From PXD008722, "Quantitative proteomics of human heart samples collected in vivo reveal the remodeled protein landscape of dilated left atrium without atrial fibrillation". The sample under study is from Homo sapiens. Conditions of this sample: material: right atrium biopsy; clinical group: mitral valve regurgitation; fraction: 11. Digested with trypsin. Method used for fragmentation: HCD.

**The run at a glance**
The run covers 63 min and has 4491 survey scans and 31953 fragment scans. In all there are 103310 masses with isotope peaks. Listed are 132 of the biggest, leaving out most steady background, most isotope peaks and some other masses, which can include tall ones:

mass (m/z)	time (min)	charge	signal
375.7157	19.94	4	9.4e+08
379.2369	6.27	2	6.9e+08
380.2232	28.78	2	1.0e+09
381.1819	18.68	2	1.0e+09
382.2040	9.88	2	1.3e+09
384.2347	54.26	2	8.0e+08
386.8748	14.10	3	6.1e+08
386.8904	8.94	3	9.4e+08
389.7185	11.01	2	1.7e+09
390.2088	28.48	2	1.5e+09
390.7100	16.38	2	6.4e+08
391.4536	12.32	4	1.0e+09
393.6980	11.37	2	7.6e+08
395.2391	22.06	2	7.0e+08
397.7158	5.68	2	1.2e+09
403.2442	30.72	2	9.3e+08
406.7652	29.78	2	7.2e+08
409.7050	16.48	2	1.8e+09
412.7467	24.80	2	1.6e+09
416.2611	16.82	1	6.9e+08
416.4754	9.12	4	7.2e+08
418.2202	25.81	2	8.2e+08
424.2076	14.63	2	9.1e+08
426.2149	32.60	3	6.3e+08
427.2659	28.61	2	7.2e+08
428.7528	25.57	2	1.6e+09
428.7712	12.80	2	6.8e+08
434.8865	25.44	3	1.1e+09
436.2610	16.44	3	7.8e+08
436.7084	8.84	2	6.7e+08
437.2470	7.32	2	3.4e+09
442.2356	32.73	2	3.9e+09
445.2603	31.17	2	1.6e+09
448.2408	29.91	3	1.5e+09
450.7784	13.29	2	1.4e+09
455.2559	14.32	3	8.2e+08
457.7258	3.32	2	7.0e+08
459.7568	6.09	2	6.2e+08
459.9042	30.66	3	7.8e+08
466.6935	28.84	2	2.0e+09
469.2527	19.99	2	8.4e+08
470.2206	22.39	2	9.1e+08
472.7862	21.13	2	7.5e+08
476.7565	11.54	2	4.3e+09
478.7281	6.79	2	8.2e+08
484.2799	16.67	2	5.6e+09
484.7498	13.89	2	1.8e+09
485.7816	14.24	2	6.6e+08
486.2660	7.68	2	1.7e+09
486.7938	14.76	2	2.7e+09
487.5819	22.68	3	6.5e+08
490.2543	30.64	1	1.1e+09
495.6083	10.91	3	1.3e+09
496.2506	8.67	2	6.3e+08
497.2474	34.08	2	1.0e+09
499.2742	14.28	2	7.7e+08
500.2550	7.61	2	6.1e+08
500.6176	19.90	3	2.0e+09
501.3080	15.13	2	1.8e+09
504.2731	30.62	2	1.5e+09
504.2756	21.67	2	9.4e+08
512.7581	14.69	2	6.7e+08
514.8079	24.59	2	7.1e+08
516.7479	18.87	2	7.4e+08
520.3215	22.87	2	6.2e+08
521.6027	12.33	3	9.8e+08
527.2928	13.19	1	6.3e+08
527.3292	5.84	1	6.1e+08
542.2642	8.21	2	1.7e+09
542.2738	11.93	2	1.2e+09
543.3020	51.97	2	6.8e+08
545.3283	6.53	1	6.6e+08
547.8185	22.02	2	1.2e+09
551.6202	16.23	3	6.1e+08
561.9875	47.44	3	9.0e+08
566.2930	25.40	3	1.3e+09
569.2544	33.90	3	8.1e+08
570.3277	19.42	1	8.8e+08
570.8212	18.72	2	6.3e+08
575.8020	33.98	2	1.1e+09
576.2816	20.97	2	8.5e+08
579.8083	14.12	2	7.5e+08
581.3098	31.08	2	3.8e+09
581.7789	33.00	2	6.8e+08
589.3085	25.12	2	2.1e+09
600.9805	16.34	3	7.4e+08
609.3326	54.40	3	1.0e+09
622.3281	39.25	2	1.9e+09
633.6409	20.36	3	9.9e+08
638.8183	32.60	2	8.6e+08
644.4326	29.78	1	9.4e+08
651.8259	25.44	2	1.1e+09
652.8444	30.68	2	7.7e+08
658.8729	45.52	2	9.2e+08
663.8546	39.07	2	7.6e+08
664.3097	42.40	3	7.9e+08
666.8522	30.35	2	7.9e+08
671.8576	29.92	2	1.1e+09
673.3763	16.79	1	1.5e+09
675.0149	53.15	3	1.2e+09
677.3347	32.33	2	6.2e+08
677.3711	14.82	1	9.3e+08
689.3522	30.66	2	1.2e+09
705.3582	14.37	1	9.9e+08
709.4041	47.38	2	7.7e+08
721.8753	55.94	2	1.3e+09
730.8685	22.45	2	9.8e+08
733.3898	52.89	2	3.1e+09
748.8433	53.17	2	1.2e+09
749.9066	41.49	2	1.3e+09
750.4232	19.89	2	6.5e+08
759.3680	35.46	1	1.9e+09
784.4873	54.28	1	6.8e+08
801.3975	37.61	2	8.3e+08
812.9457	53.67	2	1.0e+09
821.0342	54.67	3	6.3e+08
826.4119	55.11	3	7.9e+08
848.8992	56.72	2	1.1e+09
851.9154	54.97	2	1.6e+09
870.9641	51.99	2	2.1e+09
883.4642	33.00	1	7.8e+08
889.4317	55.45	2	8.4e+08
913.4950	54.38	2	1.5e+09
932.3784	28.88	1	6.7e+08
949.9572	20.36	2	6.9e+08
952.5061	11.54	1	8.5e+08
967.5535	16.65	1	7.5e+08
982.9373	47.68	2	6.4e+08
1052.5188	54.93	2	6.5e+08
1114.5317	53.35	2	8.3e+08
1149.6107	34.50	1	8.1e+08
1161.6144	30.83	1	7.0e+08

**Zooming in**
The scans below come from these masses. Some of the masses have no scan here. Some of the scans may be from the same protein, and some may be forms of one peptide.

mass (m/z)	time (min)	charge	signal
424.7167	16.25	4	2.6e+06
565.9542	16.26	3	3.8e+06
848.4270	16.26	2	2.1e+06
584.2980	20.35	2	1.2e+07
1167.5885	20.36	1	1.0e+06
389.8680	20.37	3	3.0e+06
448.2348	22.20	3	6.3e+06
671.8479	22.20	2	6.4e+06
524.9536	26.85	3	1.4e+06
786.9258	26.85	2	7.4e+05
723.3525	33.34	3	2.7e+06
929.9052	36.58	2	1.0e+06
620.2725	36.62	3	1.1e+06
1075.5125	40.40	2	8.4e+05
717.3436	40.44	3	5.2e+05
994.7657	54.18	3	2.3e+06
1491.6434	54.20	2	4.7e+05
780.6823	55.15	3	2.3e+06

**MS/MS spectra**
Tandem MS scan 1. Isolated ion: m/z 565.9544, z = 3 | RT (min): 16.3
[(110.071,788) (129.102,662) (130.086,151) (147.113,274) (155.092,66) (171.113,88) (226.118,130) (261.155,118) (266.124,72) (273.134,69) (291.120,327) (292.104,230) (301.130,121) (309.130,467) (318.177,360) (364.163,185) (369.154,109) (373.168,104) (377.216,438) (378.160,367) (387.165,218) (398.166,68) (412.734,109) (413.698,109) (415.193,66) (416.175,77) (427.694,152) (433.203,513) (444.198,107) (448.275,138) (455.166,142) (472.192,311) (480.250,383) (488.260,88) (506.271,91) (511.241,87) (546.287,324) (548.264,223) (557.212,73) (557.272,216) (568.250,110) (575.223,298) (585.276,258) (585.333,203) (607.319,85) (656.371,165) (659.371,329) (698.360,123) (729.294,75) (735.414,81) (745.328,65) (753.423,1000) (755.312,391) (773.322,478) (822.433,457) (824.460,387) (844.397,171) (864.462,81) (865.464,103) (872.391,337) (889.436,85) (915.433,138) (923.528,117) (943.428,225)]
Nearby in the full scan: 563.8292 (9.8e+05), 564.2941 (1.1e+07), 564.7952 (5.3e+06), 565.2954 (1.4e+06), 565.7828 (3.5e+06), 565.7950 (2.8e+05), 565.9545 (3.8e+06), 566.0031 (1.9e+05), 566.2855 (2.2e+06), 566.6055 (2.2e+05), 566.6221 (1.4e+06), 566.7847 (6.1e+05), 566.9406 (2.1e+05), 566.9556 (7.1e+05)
Leading candidate: EREC(cam)PTVAPAHSLTK
ID confidence: 0.99
Runners-up: none in contention
Protein: LIM and calponin homology domains-containing protein 1 (LIMCH1, Q9UPQ0)
Annotated peaks: imm H (110.071), y1-H2O (129.102), y1-NH3 (130.086), y1 (147.113), int(VA) (171.113), y7^2 (377.216), b6-H2O^2 (378.160), b6^2 (387.165), b3-NH3 (398.166), y8^2 (412.734), b3 (415.193), b7-H2O^2 (427.694), y4 (448.275), int(PAHSL) (506.271), b4-H2O (557.212), b4 (575.223), y5 (585.333), int(PAHSLT) (607.319), y6 (656.371), y7-H2O (735.414), a6 (745.328), y7 (753.423), b6-H2O (755.312), b6 (773.322), y8 (824.460), a7 (844.397), b7 (872.391), a8 (915.433), y9 (923.528), b8 (943.428)

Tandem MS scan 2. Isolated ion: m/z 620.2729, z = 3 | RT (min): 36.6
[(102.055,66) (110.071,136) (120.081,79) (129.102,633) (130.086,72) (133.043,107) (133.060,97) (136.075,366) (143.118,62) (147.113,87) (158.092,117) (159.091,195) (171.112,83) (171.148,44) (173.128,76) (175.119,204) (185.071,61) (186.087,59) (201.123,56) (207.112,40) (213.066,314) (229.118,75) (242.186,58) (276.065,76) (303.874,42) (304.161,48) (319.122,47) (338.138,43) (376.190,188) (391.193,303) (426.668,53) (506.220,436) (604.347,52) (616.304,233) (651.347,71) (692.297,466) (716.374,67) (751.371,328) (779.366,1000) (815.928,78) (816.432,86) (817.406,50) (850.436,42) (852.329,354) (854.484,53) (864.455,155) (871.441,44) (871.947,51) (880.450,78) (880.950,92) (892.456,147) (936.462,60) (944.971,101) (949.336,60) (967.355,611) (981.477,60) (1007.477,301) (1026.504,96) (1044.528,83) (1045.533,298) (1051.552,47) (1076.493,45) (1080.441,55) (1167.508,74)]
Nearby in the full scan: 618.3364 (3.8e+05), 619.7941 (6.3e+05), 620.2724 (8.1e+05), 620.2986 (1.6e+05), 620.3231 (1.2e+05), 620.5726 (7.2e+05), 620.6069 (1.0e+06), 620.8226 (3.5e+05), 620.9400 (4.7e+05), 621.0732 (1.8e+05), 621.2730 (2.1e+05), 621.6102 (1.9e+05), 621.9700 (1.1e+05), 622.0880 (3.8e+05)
Leading candidate: SIRDSGYIDC(cam)WDSER
ID confidence: 0.99
Runners-up: none in contention
Protein: LIM and calponin homology domains-containing protein 1 (LIMCH1, Q9UPQ0)
Annotated peaks: imm E (102.055), imm C(cam) (133.043), imm Y (136.075), y1-NH3 (158.092), imm W (159.091), a2 (173.128), y1 (175.119), b2 (201.123), int(ID) (229.118), int(DC(cam)) (276.065), y2 (304.161), y5-NH3^2 (338.138), y3 (391.193), y6^2 (426.668), y4 (506.220), b6 (616.304), y5 (692.297), a7 (751.371), b7 (779.366), y6 (852.329), a8 (864.455), b8 (892.456), y7 (967.355), b9 (1007.477), y8 (1080.441), b10 (1167.508)

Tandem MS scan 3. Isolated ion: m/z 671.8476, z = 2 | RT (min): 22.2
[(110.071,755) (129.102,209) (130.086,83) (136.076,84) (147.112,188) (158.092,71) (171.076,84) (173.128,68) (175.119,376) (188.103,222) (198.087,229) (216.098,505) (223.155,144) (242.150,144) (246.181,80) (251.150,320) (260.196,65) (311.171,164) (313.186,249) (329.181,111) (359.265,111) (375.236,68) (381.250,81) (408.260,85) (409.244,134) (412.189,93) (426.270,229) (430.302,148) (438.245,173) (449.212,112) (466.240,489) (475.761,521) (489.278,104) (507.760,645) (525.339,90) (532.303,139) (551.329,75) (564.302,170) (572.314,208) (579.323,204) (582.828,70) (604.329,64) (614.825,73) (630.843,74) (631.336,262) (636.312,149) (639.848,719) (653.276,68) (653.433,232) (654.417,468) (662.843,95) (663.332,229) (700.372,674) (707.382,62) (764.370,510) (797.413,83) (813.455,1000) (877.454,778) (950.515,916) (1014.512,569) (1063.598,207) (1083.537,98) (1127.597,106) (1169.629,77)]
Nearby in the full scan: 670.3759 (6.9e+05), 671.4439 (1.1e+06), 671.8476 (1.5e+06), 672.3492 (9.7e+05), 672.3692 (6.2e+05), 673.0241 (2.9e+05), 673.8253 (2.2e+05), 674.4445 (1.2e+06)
Leading candidate: NTLHLQM(ox)NSLR
ID confidence: 0.99
Runners-up: none in contention
Protein: Probable non-functional immunoglobulin heavy variable 3-38-3 (IGHV3-38-3, P0DTE1)
Annotated peaks: imm H (110.071), y1-NH3 (158.092), y1 (175.119), a2 (188.103), b2-H2O (198.087), b2 (216.098), int(LH-CO) (223.155), int(LQ) (242.150), int(LH) (251.150), b3-H2O (311.171), b3 (329.181), y3 (375.236), a4 (438.245), b4-NH3 (449.212), b4 (466.240), y8-CH4SO^2 (475.761), y4 (489.278), y8^2 (507.760), y9-CH4SO^2 (532.303), a5 (551.329), y9^2 (564.302), y5-CH4SO (572.314), b5 (579.323), y10-CH4SO^2 (582.828), y10^2 (614.825), y5 (636.312), prec-CH4SO^2 (639.848), prec-H2O^2 (662.843), prec-NH3^2 (663.332), y6-CH4SO (700.372), b6 (707.382), y6 (764.370), y7-CH4SO (813.455), y7 (877.454), y8-CH4SO (950.515), y8 (1014.512), y9-CH4SO (1063.598), y9 (1127.597)

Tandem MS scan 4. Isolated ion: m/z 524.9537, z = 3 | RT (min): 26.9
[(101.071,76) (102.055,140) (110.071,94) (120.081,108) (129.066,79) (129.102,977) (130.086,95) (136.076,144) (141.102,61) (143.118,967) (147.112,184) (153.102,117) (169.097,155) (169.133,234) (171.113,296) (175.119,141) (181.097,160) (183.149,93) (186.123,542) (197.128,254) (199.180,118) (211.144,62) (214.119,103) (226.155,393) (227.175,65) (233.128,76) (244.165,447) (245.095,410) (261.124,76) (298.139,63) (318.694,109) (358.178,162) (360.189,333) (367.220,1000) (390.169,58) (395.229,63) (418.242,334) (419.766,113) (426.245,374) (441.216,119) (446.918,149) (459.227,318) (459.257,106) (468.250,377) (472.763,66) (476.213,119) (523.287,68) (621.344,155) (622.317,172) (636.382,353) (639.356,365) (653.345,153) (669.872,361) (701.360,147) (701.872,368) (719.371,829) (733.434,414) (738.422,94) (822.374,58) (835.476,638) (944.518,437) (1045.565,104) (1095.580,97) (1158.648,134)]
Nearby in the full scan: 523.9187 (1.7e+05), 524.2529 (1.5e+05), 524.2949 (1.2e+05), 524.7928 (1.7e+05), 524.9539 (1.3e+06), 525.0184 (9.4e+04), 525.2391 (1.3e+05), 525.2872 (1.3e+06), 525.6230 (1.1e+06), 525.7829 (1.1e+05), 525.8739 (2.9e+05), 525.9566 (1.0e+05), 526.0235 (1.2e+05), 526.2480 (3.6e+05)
Leading candidate: AVPM(ox)LTPKPYSQPK
ID confidence: 0.99
Runners-up: none in contention
Protein: LIM and calponin homology domains-containing protein 1 (LIMCH1, Q9UPQ0)
Annotated peaks: imm Q (101.071), y1-H2O (129.102), y1-NH3 (130.086), imm Y (136.076), a2 (143.118), y1 (147.112), b2-H2O (153.102), b2 (171.113), y2-H2O (226.155), y2 (244.165), int(PM(ox)L) (358.178), y6^2 (360.189), int(PM(ox)LT) (459.227), y4 (459.257), y12^3 (468.250), y8^2 (472.763), int(PYSQ) (476.213), y9^2 (523.287), y11-CH4SO^2 (621.344), y5 (622.317), y11^2 (653.345), y12-CH4SO^2 (669.872), y6-H2O (701.360), y12^2 (701.872), y6 (719.371), y8 (944.518), y9 (1045.565), y10 (1158.648)

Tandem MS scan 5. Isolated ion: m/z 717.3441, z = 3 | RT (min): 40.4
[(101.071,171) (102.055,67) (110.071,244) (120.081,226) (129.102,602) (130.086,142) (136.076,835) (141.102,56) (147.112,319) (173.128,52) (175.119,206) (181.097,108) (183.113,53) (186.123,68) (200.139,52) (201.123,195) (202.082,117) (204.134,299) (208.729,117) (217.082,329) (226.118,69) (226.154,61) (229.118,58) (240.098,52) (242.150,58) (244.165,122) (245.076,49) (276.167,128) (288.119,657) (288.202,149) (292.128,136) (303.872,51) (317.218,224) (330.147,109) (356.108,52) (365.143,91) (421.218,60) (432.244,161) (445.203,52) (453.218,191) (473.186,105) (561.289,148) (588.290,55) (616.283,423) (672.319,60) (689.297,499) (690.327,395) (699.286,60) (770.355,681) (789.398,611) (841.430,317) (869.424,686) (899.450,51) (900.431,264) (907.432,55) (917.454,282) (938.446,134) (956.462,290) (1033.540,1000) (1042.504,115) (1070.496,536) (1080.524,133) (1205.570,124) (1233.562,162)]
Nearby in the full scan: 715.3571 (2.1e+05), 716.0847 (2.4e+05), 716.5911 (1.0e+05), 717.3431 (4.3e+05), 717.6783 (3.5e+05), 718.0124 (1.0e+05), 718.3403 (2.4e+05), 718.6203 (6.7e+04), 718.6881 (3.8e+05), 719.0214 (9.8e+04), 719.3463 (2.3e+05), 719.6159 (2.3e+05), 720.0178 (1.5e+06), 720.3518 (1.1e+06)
Leading candidate: (pyro)-QQGRYPGVSNYQVEEDIGK
ID confidence: 0.99
Runners-up: none in contention
Protein: NEDD8-activating enzyme E1 regulatory subunit (NAE1, Q13564)
Annotated peaks: imm Q (101.071), imm E (102.055), y1-H2O (129.102), y1-NH3 (130.086), imm Y (136.076), y1 (147.112), y2-H2O (186.123), int(VE-CO) (201.123), int(SN) (202.082), y2 (204.134), int(ED-CO) (217.082), int(VE) (229.118), b2 (240.098), int(ED) (245.076), int(YQ) (292.128), y3 (317.218), int(SNY) (365.143), y4 (432.244), b4 (453.218), int(VEED) (473.186), y5 (561.289), a5 (588.290), b5 (616.283), y6-H2O (672.319), y6 (690.327), b7 (770.355), y7 (789.398), a8 (841.430), b8 (869.424), y8-H2O (899.450), y8-NH3 (900.431), y8 (917.454), b9-H2O (938.446), b9 (956.462), a10 (1042.504), b10 (1070.496), y9 (1080.524), a11 (1205.570), b11 (1233.562)

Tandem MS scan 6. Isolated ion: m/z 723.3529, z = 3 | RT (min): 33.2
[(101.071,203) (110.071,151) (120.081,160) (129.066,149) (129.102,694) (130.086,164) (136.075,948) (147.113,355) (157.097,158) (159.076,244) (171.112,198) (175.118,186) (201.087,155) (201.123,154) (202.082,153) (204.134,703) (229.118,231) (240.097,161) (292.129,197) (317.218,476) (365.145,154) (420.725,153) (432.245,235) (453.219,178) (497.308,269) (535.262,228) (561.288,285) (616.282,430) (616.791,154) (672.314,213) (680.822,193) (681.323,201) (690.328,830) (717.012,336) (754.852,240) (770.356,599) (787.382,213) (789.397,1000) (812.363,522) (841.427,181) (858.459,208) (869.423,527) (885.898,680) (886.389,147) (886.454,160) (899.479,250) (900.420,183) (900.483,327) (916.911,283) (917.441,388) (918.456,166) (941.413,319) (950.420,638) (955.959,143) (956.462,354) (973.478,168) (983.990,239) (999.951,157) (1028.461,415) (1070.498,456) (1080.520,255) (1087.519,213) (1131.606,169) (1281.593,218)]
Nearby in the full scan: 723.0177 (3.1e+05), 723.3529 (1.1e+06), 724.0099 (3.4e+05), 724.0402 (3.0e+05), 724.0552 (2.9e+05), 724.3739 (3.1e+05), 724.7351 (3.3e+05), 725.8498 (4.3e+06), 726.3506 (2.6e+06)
Leading candidate: QQGRYPGVSNYQVEEDIGK picked at isotope +1
ID confidence: 0.99
Runners-up: none in contention
Protein: NEDD8-activating enzyme E1 regulatory subunit (NAE1, Q13564)
Annotated peaks: a1 (101.071), y1-H2O (129.102), y1-NH3 (130.086), imm Y (136.075), y1 (147.113), int(GV) (157.097), int(IG) (171.112), int(VE-CO) (201.123), int(SN) (202.082), y2 (204.134), int(VE) (229.118), b2-NH3 (240.097), int(YQ) (292.129), y3 (317.218), int(SNY) (365.145), y4 (432.245), b4-NH3 (453.219), b10-H2O^2 (535.262), y5 (561.288), b5-NH3 (616.282), b11-H2O^2 (616.791), y6-H2O (672.314), b12-H2O^2 (680.822), b12-H2O^2 M+1 (681.323), y6 (690.328), prec-H2O^3 (717.012), b7-NH3 (770.356), b7 (787.382), y7 (789.397), a8 (858.459), b8-NH3 (869.423), b8 (886.454), y8-NH3 (900.420), b16-H2O^2 (916.911), y16-H2O^2 (918.456), y17^2 (955.959), b9-NH3 (956.462), b9 (973.478), b10-NH3 (1070.498), y9 (1080.520), b10 (1087.519), y11 (1281.593)

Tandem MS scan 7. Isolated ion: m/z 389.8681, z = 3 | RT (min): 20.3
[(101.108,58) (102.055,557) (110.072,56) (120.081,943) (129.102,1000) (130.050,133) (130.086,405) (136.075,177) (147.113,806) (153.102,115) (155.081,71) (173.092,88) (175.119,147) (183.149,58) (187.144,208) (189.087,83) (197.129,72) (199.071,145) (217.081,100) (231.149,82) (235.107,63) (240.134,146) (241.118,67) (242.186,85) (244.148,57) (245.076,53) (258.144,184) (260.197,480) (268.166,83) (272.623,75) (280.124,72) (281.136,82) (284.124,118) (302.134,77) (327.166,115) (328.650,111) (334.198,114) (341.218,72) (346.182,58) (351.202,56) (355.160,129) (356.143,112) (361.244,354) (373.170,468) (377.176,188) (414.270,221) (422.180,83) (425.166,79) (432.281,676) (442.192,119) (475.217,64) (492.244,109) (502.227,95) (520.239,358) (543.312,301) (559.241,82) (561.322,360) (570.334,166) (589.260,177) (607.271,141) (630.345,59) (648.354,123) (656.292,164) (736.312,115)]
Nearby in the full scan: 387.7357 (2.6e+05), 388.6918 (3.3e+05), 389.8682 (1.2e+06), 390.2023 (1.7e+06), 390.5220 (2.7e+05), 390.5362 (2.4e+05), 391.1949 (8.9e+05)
Leading candidate: KEDFSEATLK
ID confidence: 0.99
Runners-up: none in contention
Protein: Quinone oxidoreductase PIG3 (TP53I3, Q53FA7)
Annotated peaks: a1 (101.108), imm E (102.055), imm F (120.081), y1-H2O (129.102), y1-NH3 (130.086), y1 (147.113), int(AT-H2O) (155.081), int(AT) (173.092), int(SE-CO) (189.087), int(SE-H2O) (199.071), int(SE) (217.081), int(FS) (235.107), b2-H2O (240.134), b2-NH3 (241.118), y2-H2O (242.186), int(ED) (245.076), b2 (258.144), y2 (260.197), int(EAT-H2O) (284.124), int(EAT) (302.134), b3-H2O (355.160), b3-NH3 (356.143), y3 (361.244), b3 (373.170), y4-H2O (414.270), y4 (432.281), a4 (492.244), b4-H2O (502.227), b4 (520.239), y5-H2O (543.312), y5 (561.322), b5-H2O (589.260), b5 (607.271), y6-H2O (630.345), y6 (648.354), b6 (736.312)

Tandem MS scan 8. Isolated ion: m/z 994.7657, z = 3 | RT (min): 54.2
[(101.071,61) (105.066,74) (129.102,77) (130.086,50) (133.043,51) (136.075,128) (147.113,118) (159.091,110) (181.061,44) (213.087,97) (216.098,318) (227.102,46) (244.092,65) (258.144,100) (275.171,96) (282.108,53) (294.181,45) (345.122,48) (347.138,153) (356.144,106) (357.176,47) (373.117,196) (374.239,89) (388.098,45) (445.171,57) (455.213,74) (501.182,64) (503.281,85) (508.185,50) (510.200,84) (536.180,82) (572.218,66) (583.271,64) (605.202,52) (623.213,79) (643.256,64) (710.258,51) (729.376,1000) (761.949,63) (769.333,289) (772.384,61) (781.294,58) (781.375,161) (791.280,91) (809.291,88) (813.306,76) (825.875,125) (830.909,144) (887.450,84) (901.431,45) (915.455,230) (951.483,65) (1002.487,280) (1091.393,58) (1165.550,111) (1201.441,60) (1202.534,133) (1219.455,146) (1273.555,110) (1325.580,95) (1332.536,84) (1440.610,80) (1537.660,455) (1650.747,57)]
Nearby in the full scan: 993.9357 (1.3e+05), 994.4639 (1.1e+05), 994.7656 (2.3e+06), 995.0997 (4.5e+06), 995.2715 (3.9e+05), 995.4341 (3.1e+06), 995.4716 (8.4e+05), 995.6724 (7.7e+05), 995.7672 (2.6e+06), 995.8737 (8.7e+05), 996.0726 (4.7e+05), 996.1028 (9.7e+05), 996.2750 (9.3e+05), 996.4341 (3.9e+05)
Leading candidate: SQMYSTDYDQILPDC(cam)YSWPEEVQK
ID confidence: 0.99
Runners-up: none in contention
Protein: NADP-dependent malic enzyme (ME1, P48163)
Annotated peaks: imm Q (101.071), y1-H2O (129.102), y1-NH3 (130.086), imm C(cam) (133.043), imm Y (136.075), y1 (147.113), imm W (159.091), int(PD) (213.087), b2 (216.098), int(PE) (227.102), int(DQ) (244.092), y2-NH3 (258.144), y2 (275.171), b3 (347.138), int(PEE) (356.144), int(DQI) (357.176), int(PDC(cam)) (373.117), y3 (374.239), int(PEEV) (455.213), y4 (503.281), b4 (510.200), int(PDC(cam)Y) (536.180), int(PEEVQ) (583.271), int(PDC(cam)YS) (623.213), y6 (729.376), y12^2 (769.333), int(PDC(cam)YSW) (809.291), b7 (813.306), y13^2 (825.875), y7 (915.455), y8 (1002.487), b9 (1091.393), y9 (1165.550), b10-H2O (1201.441), b10 (1219.455), y10 (1325.580), b11 (1332.536), y11 (1440.610), y12 (1537.660), y13 (1650.747)

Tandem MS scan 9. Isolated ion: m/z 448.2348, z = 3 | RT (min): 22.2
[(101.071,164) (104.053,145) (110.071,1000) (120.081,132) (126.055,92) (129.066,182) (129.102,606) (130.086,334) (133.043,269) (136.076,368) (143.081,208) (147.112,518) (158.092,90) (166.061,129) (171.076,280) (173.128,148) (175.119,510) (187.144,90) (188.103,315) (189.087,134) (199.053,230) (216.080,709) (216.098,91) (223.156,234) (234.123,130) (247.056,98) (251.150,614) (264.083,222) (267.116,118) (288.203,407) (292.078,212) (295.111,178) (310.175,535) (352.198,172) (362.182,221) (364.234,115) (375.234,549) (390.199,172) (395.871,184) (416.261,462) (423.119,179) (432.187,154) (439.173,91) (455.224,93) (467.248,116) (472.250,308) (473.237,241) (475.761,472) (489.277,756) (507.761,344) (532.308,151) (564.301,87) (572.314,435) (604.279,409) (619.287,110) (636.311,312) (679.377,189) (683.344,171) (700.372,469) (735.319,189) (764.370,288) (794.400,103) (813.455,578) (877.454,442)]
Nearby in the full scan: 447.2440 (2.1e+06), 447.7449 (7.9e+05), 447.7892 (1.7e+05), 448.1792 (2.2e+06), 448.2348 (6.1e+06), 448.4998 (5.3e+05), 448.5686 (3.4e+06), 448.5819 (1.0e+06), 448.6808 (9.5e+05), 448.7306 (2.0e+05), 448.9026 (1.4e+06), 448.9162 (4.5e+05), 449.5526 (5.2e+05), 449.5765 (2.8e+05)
Same neutral mass as scan 3, in a different charge state and at about the same time. Shared peaks include that scan's y1, y3, y4, y5, y6, y7, y8^2 and y9^2.
Leading candidate: NTLHLQM(ox)NSLR
ID confidence: 0.99
Runners-up: none in contention
Protein: Probable non-functional immunoglobulin heavy variable 3-38-3 (IGHV3-38-3, P0DTE1)
Annotated peaks: imm Q (101.071), imm M (104.053), imm H (110.071), y1-NH3 (158.092), y1 (175.119), a2 (188.103), b2 (216.098), y2 (288.203), int(TLH) (352.198), int(LHL) (364.234), y3 (375.234), y4-NH3 (472.250), y8-CH4SO^2 (475.761), y4 (489.277), y8^2 (507.761), y9^2 (564.301), y5-CH4SO (572.314), y5-NH3 (619.287), y5 (636.311), y6-CH4SO (700.372), y6 (764.370), y7-CH4SO (813.455), y7 (877.454)

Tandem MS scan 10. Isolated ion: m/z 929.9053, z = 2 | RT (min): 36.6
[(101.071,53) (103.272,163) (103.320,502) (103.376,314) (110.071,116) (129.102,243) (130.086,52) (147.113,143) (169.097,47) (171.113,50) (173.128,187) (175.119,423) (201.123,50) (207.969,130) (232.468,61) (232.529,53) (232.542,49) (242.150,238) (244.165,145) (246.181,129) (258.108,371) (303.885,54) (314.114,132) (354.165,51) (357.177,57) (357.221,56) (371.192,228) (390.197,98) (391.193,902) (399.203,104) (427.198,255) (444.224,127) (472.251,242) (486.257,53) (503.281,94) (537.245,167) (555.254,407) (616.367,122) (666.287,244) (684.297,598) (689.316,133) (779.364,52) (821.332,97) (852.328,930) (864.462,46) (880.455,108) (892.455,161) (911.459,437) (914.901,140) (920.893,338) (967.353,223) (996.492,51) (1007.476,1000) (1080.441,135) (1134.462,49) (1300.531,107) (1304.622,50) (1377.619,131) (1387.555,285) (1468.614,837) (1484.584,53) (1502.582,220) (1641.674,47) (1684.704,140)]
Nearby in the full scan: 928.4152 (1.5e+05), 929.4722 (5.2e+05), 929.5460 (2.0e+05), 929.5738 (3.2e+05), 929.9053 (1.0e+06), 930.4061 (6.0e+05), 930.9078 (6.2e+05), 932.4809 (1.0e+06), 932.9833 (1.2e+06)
The same neutral mass as scan 2, in a different charge state and at about the same time. The peaks in common include scan 2's b7, b8, b9, y1, y3, y6, y7 and y8.
Leading candidate: SIRDSGYIDC(cam)WDSER
ID confidence: 0.99
Runners-up: none in contention
Protein: LIM and calponin homology domains-containing protein 1 (LIMCH1, Q9UPQ0)
Annotated peaks: a2 (173.128), y1 (175.119), b2 (201.123), b3 (357.221), y3 (391.193), b4 (472.251), b7 (779.364), y13-NH3^2 (821.332), y6 (852.328), b8 (892.455), prec-H2O^2 (920.893), y7 (967.353), b9 (1007.476), y8 (1080.441), y10 (1300.531), y11 (1387.555), b12 (1468.614), y12-H2O (1484.584), y12 (1502.582)

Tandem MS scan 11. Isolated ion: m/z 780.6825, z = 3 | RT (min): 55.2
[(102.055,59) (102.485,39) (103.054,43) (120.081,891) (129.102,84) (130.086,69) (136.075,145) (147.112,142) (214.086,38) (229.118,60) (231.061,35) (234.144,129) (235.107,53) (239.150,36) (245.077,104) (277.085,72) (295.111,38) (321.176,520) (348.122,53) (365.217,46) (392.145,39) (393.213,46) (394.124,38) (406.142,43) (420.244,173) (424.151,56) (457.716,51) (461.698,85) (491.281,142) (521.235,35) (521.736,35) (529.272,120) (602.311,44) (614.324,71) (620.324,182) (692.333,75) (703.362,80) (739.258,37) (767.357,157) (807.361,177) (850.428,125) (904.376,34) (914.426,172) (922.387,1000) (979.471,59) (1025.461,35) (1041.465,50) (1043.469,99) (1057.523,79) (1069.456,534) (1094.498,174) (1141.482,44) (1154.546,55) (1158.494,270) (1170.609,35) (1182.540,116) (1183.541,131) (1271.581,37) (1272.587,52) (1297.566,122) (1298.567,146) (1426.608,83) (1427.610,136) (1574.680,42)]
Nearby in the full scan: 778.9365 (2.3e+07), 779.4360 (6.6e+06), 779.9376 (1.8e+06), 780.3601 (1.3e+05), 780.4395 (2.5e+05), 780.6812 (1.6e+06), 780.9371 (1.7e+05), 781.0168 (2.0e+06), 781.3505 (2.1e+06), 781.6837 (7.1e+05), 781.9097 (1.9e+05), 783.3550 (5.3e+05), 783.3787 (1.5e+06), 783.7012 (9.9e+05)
Leading candidate: VRGSEYDDFLDEFM(ox)EAVSSK
ID confidence: 0.99
Runners-up: none in contention
Protein: NADP-dependent malic enzyme (ME1, P48163)
Annotated peaks: imm E (102.055), b2-NH3^2 (120.081), y1-H2O (129.102), y1-NH3 (130.086), imm Y (136.075), y1 (147.112), int(LD) (229.118), int(DD) (231.061), y2 (234.144), b2-NH3 (239.150), int(DE) (245.077), int(M(ox)E) (277.085), int(FM(ox)) (295.111), y3 (321.176), int(M(ox)EA) (348.122), int(DEF) (392.145), int(YDD) (394.124), int(EFM(ox)-H2O) (406.142), y4 (420.244), int(EFM(ox)) (424.151), y8^2 (457.716), b8^2 (461.698), y5 (491.281), b5 (529.272), y6-H2O (602.311), y6 (620.324), b6 (692.333), y7-CH4SO (703.362), y7 (767.357), b7 (807.361), y8-CH4SO (850.428), b8-H2O (904.376), y8 (914.426), b8 (922.387), y9-CH4SO (979.471), y9-H2O (1025.461), a9 (1041.465), y9 (1043.469), b9 (1069.456), y10-CH4SO (1094.498), a10 (1154.546), y10 (1158.494), b10 (1182.540), b10 M+1 (1183.541), y11 (1271.581), y11 M+1 (1272.587), b11 (1297.566), b11 M+1 (1298.567), b12 (1426.608), b12 M+1 (1427.610)

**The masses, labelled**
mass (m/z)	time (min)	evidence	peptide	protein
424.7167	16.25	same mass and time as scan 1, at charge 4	EREC(cam)PTVAPAHSLTK	LIMCH1
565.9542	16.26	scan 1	EREC(cam)PTVAPAHSLTK	LIMCH1
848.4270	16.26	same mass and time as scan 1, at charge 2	EREC(cam)PTVAPAHSLTK	LIMCH1
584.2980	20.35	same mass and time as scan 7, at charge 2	KEDFSEATLK	TP53I3
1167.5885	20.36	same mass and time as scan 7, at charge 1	KEDFSEATLK	TP53I3
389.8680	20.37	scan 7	KEDFSEATLK	TP53I3
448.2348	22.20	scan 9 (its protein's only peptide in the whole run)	NTLHLQM(ox)NSLR	IGHV3-38-3 (rests on one peptide)
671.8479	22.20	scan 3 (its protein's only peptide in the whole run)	NTLHLQM(ox)NSLR	IGHV3-38-3 (rests on one peptide)
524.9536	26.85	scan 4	AVPM(ox)LTPKPYSQPK	LIMCH1
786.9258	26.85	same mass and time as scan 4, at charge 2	AVPM(ox)LTPKPYSQPK	LIMCH1
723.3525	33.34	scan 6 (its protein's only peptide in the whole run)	QQGRYPGVSNYQVEEDIGK picked at isotope +1	NAE1 (rests on one peptide)
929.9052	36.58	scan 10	SIRDSGYIDC(cam)WDSER	LIMCH1
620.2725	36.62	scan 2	SIRDSGYIDC(cam)WDSER	LIMCH1
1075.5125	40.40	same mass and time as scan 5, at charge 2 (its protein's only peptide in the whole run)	(pyro)-QQGRYPGVSNYQVEEDIGK	NAE1 (rests on one peptide)
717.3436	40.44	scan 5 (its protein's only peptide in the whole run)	(pyro)-QQGRYPGVSNYQVEEDIGK	NAE1 (rests on one peptide)
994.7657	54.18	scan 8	SQMYSTDYDQILPDC(cam)YSWPEEVQK	ME1
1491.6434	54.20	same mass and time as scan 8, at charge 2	SQMYSTDYDQILPDC(cam)YSWPEEVQK	ME1
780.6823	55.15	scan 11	VRGSEYDDFLDEFM(ox)EAVSSK	ME1

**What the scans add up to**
- Scans 1, 2, 4 and 10: 3 peptides of LIM and calponin homology domains-containing protein 1 (LIMCH1, Q9UPQ0). These scans cover residues 173-187, 532-545 and 574-588 of its 1083 residues.
- Scans 8 and 11: 2 peptides of NADP-dependent malic enzyme (ME1, P48163). These scans cover residues 216-235 and 542-565 of its 572 residues.